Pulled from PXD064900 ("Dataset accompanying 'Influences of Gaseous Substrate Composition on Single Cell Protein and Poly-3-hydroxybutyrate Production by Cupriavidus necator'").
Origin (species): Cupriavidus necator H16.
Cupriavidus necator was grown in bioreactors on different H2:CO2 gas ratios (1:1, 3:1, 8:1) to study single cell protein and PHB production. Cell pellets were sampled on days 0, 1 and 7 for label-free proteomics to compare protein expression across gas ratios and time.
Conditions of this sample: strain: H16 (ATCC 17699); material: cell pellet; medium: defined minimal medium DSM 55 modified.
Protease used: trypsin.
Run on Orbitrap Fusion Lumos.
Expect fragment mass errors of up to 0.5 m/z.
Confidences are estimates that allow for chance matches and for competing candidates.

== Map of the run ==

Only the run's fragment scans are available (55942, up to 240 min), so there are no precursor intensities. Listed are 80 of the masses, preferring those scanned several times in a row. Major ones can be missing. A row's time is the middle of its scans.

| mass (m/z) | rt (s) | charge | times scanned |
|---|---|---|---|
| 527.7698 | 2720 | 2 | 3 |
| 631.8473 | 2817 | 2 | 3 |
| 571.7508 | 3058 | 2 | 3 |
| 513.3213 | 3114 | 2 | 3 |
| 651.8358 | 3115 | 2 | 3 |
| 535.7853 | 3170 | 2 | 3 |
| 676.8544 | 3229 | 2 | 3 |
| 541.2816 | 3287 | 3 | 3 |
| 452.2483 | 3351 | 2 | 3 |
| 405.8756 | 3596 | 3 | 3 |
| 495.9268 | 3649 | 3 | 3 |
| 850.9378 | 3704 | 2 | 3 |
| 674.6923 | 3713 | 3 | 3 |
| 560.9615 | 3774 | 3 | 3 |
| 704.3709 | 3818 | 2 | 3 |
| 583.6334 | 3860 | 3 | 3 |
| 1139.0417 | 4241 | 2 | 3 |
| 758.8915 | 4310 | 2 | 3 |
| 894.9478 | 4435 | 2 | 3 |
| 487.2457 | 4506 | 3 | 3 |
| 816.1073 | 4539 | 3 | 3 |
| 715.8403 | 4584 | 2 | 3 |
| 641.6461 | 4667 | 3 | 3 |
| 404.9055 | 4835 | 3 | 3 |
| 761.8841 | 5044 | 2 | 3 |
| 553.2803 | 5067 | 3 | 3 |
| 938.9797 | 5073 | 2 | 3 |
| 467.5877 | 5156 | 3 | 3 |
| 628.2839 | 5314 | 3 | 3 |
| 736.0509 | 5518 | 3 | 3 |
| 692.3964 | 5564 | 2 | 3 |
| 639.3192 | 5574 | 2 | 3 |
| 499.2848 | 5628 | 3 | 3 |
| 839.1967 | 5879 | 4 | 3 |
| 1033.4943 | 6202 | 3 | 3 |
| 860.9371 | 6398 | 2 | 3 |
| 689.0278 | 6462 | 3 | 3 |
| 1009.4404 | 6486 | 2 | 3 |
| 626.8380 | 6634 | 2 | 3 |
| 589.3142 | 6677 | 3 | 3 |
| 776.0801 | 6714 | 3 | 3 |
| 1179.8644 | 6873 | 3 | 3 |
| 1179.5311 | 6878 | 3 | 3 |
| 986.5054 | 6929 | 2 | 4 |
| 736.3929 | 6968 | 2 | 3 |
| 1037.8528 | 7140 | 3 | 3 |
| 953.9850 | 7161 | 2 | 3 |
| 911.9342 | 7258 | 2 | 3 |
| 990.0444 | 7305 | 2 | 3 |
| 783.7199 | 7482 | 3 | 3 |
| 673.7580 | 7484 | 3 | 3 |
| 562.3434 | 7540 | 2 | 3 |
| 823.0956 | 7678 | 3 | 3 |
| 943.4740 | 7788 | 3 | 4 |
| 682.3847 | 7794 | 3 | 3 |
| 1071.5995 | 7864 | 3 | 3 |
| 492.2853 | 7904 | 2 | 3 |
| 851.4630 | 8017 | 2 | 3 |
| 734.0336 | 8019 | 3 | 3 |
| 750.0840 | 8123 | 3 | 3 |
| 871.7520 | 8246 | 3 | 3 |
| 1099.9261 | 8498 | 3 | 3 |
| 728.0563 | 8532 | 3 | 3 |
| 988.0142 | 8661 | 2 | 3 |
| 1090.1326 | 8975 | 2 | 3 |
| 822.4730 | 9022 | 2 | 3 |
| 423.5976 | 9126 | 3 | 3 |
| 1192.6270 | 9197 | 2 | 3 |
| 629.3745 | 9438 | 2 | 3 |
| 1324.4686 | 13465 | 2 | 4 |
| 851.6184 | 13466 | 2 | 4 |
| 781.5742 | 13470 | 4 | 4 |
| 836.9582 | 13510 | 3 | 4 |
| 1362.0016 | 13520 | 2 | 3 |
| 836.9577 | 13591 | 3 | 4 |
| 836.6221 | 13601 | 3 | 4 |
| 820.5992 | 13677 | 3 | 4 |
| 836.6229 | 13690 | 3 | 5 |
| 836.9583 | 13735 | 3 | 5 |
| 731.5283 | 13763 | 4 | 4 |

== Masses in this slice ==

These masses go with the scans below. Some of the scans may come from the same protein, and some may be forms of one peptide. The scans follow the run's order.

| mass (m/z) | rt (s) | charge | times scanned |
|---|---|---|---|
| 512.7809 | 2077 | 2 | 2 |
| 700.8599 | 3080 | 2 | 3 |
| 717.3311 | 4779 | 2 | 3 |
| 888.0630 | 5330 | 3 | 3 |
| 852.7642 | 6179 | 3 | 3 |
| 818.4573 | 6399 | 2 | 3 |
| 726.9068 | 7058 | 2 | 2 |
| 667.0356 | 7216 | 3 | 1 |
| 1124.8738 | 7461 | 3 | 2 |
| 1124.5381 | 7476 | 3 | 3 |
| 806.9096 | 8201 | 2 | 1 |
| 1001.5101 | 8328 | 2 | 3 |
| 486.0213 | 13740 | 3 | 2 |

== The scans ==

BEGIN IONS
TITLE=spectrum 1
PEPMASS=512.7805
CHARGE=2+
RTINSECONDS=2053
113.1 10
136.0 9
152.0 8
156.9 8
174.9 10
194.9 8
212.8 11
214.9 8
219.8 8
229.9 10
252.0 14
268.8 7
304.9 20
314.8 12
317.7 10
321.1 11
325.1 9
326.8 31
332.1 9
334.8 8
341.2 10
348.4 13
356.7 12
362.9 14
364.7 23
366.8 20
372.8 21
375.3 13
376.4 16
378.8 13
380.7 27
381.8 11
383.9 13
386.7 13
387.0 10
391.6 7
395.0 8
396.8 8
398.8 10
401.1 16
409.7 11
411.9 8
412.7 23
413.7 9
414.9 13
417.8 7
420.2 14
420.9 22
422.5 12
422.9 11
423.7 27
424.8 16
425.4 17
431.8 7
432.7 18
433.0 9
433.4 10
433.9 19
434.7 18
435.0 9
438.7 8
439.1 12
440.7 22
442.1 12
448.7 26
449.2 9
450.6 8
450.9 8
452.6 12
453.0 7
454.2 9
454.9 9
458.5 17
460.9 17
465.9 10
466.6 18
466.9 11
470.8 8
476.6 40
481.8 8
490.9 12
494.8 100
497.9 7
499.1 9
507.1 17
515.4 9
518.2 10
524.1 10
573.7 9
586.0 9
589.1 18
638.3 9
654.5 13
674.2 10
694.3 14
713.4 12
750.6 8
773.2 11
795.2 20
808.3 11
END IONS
Ions assigned: 252.0: b2; 341.2: y3-18
Shortlist:
1. NHLAETAIR (prob. 0.80)
2. something unlisted (prob. 0.20)

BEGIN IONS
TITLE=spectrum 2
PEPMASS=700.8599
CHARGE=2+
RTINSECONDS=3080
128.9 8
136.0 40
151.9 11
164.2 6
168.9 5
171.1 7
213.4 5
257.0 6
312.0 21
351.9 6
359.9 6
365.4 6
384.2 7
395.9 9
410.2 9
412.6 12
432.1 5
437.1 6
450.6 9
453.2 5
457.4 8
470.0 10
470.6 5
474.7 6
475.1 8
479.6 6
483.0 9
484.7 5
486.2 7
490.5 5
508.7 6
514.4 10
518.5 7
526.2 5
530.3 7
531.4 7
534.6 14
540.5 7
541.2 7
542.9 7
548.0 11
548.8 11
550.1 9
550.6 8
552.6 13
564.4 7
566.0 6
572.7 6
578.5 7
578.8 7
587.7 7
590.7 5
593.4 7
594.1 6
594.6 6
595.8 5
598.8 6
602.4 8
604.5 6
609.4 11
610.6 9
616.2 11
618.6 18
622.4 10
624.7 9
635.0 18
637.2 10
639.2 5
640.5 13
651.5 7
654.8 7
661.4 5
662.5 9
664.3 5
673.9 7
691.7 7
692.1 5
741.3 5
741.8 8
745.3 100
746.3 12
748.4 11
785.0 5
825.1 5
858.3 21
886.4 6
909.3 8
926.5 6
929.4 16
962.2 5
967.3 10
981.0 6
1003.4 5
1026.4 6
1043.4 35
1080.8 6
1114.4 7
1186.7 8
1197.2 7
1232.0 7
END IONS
Ions assigned: 128.9: b2; 526.2: b7-17; 639.2: b8-17; 745.3: y7; 746.3: y7 isotope; 858.3: y8; 929.4: y9; 1043.4: y10; 1114.4: y11
Shortlist:
1. GAASANAIPETATAR (prob. 0.90)

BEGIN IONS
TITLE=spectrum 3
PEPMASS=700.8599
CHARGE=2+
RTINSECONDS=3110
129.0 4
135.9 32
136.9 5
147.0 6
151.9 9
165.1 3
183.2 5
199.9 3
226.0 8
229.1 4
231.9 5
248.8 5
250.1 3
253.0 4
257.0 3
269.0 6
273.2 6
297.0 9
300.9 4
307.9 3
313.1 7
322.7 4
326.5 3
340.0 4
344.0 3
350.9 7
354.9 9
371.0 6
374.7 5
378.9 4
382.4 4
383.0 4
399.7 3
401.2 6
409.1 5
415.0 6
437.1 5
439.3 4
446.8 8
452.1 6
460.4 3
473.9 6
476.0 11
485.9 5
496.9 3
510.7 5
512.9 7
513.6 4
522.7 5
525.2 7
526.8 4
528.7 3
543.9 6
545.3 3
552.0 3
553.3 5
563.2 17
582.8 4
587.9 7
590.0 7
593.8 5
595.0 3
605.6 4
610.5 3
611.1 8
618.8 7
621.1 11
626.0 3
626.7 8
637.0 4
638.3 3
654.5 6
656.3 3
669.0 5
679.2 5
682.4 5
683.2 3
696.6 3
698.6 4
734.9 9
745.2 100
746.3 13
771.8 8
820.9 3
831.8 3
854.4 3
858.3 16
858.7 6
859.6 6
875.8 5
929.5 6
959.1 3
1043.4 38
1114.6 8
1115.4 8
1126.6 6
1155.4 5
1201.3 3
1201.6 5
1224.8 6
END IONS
Same precursor as scan 2. The peaks in common include that scan's b2, y7, y8, y9, y10 and y11.
Ions assigned: 129.0: b2; 199.9: b3; 229.1: y2-17; 269.0: b4-18; 340.0: b5-18; 401.2: y4-17; 525.2: b7-18; 638.3: b8-18; 656.3: b8; 745.2: y7; 746.3: y7 isotope; 858.3: y8; 929.5: y9; 1043.4: y10; 1114.6: y11; 1155.4: b13; 1201.6: y12
Shortlist:
1. GAASANAIPETATAR (prob. 0.99)

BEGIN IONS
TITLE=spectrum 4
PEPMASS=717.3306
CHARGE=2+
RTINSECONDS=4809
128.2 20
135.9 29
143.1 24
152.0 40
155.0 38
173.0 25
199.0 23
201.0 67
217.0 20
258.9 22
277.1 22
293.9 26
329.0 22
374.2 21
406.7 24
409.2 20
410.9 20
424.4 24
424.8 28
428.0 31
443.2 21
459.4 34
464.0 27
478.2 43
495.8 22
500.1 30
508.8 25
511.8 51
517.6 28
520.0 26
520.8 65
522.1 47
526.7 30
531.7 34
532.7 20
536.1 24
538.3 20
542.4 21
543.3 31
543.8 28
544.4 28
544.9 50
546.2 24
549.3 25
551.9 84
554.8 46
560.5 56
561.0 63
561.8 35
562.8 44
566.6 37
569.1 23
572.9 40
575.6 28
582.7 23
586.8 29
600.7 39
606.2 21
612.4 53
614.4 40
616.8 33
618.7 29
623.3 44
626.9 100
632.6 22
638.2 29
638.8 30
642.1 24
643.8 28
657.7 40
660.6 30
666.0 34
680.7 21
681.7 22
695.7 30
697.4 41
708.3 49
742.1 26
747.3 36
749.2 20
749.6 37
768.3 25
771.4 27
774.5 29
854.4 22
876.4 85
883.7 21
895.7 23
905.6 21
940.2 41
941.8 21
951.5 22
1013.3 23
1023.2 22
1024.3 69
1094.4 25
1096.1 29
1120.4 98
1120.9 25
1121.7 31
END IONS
Ions assigned: 173.0: a2; 201.0: b2; 374.2: y6^2+; 561.0: y9^2+; 708.3: p-18^2+; 747.3: y6; 876.4: y7; 1023.2: y8; 1120.4: y9
Shortlist:
1. AELPFEEQDEAR (prob. 0.60)
2. something unlisted (prob. 0.40)

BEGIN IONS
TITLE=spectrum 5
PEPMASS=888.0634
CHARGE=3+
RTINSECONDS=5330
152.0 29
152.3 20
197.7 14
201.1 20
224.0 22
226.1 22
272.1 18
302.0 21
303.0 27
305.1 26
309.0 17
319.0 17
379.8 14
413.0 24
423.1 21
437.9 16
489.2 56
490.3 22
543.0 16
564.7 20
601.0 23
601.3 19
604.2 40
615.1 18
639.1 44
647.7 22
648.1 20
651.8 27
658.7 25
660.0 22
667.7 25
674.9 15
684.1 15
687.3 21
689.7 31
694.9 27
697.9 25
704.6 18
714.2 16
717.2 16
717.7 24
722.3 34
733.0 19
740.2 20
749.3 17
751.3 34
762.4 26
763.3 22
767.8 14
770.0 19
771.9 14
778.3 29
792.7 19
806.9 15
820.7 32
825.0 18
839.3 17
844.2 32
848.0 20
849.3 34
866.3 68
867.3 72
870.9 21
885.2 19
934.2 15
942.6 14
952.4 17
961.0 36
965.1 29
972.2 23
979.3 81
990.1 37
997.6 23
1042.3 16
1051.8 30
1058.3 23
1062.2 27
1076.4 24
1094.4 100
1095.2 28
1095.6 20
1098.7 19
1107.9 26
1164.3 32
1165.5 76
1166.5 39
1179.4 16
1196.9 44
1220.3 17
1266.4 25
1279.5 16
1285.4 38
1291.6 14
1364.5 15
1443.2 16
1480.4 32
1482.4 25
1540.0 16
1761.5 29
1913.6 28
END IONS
Ions assigned: 152.0: y2^2+; 303.0: y2; 489.2: y4; 490.3: y4 isotope; 604.2: y5; 689.7: b16-18^2+; 740.2: b17-18^2+; 749.3: b17^2+; 751.3: y6; 770.0: y14^2+; 820.7: y15^2+; 849.3: y7-17; 866.3: y7; 934.2: b11-18; 952.4: b11; 979.3: y8; 1051.8: y20^2+; 1076.4: y9-18; 1094.4: y9; 1165.5: y10; 1166.5: y10 isotope
Shortlist:
1. IGM[Oxidation]GGGAASSM[Oxidation]ATGTNTADLDFDSVQR (prob. 0.99)

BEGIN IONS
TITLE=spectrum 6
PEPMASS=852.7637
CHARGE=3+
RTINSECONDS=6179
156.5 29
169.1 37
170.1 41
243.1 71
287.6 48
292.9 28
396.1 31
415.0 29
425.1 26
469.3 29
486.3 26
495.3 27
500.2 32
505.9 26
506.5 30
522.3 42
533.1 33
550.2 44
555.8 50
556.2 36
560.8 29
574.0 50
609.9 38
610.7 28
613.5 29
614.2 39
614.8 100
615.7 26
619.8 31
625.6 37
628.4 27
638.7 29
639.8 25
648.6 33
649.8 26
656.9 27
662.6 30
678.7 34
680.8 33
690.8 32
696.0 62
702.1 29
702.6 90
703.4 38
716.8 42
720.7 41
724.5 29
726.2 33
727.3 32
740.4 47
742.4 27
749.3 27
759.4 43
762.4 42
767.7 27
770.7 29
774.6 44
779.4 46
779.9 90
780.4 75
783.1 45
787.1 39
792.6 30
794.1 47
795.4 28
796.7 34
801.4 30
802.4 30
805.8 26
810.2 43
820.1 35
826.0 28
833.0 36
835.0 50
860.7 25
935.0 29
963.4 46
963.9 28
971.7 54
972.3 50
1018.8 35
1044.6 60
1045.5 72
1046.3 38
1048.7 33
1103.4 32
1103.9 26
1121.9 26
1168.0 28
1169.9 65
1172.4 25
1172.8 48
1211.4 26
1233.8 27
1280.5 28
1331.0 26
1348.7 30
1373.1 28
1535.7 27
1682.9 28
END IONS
Ions assigned: 415.0: b4; 486.3: b5; 614.2: b6; 648.6: y21^3+; 779.9: y16^2+; 780.4: y25^3+; 805.8: b18^2+; 810.2: y8; 972.3: y21^2+; 1044.6: y10; 1169.9: y25^2+
Shortlist:
1. AM[Oxidation]PVAQGGTAVGTGLNAPHGFAAAFAR (prob. 0.90)

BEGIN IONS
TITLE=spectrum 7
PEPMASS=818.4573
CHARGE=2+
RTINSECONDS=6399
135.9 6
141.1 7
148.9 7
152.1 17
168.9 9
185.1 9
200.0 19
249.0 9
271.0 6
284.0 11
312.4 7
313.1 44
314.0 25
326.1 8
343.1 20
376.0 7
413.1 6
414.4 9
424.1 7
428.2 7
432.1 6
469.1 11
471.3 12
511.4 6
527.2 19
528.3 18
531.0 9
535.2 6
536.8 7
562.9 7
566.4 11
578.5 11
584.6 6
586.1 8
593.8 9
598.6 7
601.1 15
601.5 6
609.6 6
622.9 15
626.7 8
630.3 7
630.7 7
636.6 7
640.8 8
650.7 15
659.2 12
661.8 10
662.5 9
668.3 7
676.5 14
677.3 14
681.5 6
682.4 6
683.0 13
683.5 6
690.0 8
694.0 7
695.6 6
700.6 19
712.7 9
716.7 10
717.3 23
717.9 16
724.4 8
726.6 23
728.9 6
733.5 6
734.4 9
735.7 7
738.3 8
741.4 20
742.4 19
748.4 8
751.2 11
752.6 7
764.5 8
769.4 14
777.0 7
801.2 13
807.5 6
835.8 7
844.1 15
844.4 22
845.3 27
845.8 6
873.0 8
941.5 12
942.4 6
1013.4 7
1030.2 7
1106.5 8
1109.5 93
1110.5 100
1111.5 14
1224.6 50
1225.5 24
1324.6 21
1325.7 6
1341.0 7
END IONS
Ions assigned: 185.1: b2; 313.1: b3; 432.1: y4; 471.3: y9^2+; 527.2: b5; 662.5: y13^2+; 677.3: b7-18; 724.4: y7-17; 726.6: y14^2+; 741.4: y7; 764.5: b8-18; 941.5: y9; 942.4: y9 isotope; 1109.5: y11; 1224.6: y12; 1225.5: y12 isotope
Shortlist:
1. LAQVDPASLPVIEGAR (prob. 0.99)

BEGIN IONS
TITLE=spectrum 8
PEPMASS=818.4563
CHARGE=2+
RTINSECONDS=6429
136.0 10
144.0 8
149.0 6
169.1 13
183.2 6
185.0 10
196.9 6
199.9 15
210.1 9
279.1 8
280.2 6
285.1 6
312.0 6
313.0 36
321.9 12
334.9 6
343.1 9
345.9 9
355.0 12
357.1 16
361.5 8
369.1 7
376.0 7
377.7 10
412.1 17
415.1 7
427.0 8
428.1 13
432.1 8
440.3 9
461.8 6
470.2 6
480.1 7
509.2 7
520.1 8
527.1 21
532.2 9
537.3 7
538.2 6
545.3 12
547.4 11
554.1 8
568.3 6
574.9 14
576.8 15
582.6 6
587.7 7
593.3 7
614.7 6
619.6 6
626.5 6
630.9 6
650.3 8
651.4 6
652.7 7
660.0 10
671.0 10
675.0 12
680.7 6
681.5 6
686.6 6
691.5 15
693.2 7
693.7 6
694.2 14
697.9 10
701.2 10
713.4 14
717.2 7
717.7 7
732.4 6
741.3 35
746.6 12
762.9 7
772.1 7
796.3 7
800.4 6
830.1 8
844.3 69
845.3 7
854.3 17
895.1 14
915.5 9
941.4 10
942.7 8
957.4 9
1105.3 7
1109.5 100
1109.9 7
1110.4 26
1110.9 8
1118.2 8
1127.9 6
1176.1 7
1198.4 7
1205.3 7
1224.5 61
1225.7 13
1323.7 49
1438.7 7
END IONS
The same precursor as scan 7. The peaks in common include that scan's b2, b3, b5, y4, y7, y9, y11 and y12.
Ions assigned: 185.0: b2; 313.0: b3; 412.1: b4; 415.1: y4-17; 428.1: y8^2+; 432.1: y4; 509.2: b5-18; 527.1: b5; 741.3: y7; 854.3: y8; 941.4: y9; 1109.5: y11; 1224.5: y12; 1225.7: y12 isotope; 1323.7: y13
Shortlist:
1. LAQVDPASLPVIEGAR (prob. 0.99)

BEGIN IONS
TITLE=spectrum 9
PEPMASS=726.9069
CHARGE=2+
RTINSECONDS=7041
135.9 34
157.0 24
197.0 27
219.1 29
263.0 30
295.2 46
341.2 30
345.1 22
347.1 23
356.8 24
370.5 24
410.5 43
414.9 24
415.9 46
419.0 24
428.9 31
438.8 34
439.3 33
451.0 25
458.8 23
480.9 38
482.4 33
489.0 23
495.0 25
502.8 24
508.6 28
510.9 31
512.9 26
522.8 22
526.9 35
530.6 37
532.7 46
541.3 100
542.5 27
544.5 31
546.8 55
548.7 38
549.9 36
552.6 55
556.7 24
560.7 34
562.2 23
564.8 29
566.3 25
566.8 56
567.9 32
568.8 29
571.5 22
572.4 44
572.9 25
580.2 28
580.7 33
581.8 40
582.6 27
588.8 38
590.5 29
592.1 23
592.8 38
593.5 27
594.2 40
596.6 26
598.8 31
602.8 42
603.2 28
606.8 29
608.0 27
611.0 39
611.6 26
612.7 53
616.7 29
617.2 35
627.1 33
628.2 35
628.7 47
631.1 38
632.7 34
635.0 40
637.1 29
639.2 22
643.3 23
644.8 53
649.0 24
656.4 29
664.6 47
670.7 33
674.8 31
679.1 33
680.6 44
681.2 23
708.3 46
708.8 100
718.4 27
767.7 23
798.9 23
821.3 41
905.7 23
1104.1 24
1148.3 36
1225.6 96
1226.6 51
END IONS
Ions assigned: 341.2: b3; 345.1: y3; 541.3: y5; 542.5: y5 isotope; 656.4: y6; 1225.6: y11; 1226.6: y11 isotope
Shortlist:
1. QVLLDDLDPVVAR (prob. 0.90)

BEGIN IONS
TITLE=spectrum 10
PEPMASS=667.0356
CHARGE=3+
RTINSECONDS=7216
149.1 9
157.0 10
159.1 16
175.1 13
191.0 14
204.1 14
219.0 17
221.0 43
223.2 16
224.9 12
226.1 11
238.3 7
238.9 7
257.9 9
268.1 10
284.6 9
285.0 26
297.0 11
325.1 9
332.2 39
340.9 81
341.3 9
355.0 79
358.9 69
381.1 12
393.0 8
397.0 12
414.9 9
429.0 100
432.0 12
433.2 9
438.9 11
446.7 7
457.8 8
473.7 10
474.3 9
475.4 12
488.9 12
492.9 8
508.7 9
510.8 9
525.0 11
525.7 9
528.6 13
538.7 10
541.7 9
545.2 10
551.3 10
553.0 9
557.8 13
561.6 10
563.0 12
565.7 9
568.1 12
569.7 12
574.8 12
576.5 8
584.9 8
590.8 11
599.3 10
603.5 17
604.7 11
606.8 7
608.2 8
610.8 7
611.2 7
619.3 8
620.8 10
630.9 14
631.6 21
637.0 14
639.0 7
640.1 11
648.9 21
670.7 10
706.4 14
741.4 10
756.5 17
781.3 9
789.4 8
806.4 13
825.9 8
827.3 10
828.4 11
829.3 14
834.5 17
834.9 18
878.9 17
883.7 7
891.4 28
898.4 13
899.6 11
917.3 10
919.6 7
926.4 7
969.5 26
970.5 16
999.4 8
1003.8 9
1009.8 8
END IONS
Ions assigned: 204.1: y2; 219.0: b2; 332.2: b3; 551.3: b11^2+; 741.4: y15^2+; 756.5: y7; 834.5: y17^2+; 898.4: y9 or b18^2+; 917.3: b9; 969.5: y10; 970.5: y10 isotope
Shortlist:
1. M[Oxidation]AIGEALTNLAAAPVKDLGK (prob. 0.99)

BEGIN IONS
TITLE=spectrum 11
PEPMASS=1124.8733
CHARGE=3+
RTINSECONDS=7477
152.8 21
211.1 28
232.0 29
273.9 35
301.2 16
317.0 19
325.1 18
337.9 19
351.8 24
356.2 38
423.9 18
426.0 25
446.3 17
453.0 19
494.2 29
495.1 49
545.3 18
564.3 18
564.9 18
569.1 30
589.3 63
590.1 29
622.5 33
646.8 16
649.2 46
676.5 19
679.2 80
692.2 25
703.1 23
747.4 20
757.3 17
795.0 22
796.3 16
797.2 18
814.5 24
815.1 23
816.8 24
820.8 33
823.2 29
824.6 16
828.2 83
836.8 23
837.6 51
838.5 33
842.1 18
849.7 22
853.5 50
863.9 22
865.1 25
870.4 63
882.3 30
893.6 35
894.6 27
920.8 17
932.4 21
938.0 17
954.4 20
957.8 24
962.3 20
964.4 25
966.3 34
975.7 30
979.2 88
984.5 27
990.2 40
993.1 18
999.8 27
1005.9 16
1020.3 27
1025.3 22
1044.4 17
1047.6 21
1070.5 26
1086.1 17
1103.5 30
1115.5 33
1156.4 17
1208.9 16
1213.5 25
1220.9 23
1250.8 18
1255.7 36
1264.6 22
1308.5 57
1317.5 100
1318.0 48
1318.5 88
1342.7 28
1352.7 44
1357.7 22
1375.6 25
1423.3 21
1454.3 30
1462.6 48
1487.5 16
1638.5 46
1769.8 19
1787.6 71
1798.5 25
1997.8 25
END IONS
Ions assigned: 232.0: y2; 446.3: y4; 703.1: y14^2+; 747.4: y7; 836.8: y17^2+; 882.3: b8; 893.6: y18^2+; 975.7: b18-18^2+; 984.5: b18^2+; 1317.5: y13; 1357.7: b12-18; 1375.6: b12
Shortlist:
1. FVDNYGSVTQTYPLNPNGSPDGITSVTTVDGR at M+1 (prob. 0.80)
2. something unlisted (prob. 0.20)

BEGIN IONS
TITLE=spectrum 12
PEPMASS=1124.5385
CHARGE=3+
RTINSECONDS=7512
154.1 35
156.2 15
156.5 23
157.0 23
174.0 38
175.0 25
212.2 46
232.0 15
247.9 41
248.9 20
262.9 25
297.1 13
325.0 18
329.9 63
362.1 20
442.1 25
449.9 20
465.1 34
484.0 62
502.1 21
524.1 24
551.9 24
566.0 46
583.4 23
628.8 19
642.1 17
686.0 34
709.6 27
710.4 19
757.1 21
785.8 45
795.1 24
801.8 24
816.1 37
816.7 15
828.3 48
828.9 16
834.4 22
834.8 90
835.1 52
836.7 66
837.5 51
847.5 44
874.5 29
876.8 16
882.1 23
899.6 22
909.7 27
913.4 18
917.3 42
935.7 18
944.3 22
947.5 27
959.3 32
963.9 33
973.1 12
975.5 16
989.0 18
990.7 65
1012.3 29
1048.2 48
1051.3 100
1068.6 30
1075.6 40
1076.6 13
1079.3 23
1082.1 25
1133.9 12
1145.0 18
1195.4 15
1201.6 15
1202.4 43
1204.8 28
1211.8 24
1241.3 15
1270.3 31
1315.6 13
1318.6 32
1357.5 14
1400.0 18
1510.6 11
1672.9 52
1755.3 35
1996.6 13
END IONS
Ions assigned: 232.0: y2; 325.0: y6^2+; 362.1: b3; 834.8: y8; 935.7: y9; 975.5: b18-18^2+; 1133.9: b21^2+; 1195.4: y23^2+; 1672.9: y17
Shortlist:
1. FVDNYGSVTQTYPLNPNGSPDGITSVTTVDGR (prob. 0.70)
2. something unlisted (prob. 0.30)

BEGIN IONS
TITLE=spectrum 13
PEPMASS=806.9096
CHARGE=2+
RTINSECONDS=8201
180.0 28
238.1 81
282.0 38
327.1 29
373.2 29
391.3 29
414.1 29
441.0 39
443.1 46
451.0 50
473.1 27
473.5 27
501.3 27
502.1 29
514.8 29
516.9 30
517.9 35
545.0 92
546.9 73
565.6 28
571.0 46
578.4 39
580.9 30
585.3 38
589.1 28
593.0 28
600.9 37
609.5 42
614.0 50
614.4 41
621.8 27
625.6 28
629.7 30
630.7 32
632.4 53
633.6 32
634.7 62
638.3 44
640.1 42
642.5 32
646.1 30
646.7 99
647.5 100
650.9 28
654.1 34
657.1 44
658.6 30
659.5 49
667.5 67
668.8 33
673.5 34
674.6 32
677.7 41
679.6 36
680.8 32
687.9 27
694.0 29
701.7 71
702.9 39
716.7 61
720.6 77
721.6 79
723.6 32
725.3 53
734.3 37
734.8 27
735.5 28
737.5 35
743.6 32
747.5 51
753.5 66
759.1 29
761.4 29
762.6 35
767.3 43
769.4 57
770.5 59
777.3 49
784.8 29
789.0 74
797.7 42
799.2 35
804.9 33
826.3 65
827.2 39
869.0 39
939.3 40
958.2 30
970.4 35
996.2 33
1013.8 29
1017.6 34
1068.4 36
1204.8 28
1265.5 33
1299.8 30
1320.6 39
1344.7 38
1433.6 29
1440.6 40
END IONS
Ions assigned: 327.1: b4; 414.1: y7^2+; 769.4: y6; 797.7: p-18^2+; 826.3: y7; 827.2: y7 isotope; 939.3: y8; 1068.4: y9; 1440.6: y13
Shortlist:
1. TAPGFAELGAQFFTR (prob. 0.90)

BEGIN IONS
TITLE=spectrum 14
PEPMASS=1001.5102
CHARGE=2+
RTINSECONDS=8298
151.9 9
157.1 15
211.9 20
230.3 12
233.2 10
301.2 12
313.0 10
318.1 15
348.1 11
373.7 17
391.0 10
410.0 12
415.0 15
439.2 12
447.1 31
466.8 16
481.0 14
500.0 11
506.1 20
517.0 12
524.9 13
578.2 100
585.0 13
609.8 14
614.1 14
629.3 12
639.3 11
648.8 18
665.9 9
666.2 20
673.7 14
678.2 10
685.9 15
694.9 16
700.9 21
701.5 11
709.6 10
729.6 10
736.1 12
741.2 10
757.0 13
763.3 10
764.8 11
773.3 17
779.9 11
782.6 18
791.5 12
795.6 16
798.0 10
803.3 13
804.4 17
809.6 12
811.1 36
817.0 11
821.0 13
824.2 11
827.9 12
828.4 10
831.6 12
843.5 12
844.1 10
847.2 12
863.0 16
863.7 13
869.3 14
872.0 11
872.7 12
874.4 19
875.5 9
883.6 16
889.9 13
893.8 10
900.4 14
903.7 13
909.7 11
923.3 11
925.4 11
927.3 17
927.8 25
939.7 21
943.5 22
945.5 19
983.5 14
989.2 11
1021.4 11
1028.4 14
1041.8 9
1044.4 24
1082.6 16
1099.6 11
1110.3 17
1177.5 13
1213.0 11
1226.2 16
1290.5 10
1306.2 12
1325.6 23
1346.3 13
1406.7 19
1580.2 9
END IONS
Ions assigned: 318.1: y3; 481.0: y4; 578.2: y5; 741.2: b8; 869.3: b9; 1325.6: b13; 1406.7: b14-18
Shortlist:
1. LGVDGLGEQTQQVVPYGEL (prob. 0.90)

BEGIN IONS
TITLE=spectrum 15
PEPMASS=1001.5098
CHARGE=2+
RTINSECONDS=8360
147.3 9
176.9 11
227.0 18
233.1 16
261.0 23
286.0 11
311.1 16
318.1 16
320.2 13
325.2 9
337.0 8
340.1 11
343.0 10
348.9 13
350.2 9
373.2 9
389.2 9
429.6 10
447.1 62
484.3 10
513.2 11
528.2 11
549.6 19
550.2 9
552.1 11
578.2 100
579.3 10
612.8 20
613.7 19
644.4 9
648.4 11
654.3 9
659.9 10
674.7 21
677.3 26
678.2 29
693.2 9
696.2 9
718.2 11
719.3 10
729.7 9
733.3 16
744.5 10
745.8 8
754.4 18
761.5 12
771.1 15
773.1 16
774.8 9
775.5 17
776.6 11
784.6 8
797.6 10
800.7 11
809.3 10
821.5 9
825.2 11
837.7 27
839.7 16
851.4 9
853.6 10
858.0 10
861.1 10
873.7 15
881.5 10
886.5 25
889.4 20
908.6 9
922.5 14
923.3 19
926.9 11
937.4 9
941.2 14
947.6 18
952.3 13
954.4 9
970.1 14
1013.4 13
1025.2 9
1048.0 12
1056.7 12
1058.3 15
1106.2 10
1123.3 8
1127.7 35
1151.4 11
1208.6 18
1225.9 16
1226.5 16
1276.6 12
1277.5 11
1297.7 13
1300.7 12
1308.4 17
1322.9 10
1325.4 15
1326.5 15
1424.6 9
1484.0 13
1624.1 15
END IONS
Ions assigned: 261.0: y2; 318.1: y3; 578.2: y5; 579.3: y5 isotope; 677.3: y6; 851.4: b9-18; 1208.6: b12-18; 1226.5: b12; 1424.6: b14
Shortlist:
1. LGVDGLGEQTQQVVPYGEL (prob. 0.90)

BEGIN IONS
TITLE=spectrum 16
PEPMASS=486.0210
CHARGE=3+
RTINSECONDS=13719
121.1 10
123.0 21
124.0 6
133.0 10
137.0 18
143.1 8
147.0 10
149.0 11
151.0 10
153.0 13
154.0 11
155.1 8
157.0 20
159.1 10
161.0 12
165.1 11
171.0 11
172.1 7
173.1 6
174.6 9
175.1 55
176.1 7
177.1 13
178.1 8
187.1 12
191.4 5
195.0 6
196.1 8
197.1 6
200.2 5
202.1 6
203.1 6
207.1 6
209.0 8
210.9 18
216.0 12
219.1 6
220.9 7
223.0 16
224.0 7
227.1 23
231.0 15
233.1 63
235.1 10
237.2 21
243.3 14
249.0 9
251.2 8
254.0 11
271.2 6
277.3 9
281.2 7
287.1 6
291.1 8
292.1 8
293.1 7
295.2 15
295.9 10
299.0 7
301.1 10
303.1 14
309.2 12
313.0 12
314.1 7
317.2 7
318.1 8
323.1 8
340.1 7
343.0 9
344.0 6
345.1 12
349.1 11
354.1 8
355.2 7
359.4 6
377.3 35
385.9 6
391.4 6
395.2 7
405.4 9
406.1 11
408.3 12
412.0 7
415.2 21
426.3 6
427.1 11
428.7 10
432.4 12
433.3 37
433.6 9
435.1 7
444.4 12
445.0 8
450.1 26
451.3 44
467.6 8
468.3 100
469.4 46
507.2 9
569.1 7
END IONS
Ions assigned: no ion series assigned
Shortlist: none found

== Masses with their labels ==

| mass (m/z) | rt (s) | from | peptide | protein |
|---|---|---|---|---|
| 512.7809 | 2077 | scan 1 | NHLAETAIR (uncertain) | ydiU, if the peptide is right |
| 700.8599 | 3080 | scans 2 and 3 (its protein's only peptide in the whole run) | GAASANAIPETATAR | Dipeptidase (A0AAE5ZIC0) (rests on one peptide) |
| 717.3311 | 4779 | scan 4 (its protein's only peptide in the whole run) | AELPFEEQDEAR (uncertain) | cysH, if the peptide is right (rests on one peptide) |
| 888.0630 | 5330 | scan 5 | IGM[Oxidation]GGGAASSM[Oxidation]ATGTNTADLDFDSVQR | purL |
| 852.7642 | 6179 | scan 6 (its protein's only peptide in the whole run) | AM[Oxidation]PVAQGGTAVGTGLNAPHGFAAAFAR | fumC (rests on one peptide) |
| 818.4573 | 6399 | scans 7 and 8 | LAQVDPASLPVIEGAR | 2-Keto-4-pentenoate hydratase/2-oxohepta-3-ene-1,7-dioic acid hydratase (Q0KFJ7) |
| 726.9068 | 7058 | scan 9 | QVLLDDLDPVVAR | Amidase (A0AAE6DG10) |
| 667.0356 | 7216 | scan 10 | M[Oxidation]AIGEALTNLAAAPVKDLGK | purL |
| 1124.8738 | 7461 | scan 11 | FVDNYGSVTQTYPLNPNGSPDGITSVTTVDGR at M+1 (uncertain) | purL, if the peptide is right |
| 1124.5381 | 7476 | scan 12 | FVDNYGSVTQTYPLNPNGSPDGITSVTTVDGR (uncertain) | purL, if the peptide is right |
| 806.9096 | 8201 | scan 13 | TAPGFAELGAQFFTR | ydiU |
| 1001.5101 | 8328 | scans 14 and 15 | LGVDGLGEQTQQVVPYGEL | 2-Keto-4-pentenoate hydratase/2-oxohepta-3-ene-1,7-dioic acid hydratase (Q0KFJ7) |
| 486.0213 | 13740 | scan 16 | unassigned | - |

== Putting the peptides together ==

- Scans 5 and 10: 2 peptides of Phosphoribosylformylglycinamidine synthase (purL, Q0KBH8). These scans cover residues 468-494 and 741-760 of its 1348 residues. Scans 11 and 12 may belong here too.
- Scans 7, 8, 14 and 15: 2 peptides of 2-Keto-4-pentenoate hydratase/2-oxohepta-3-ene-1,7-dioic acid hydratase (H16_A0072, Q0KFJ7). These scans cover residues 46-61 and 264-282 of its 282 residues.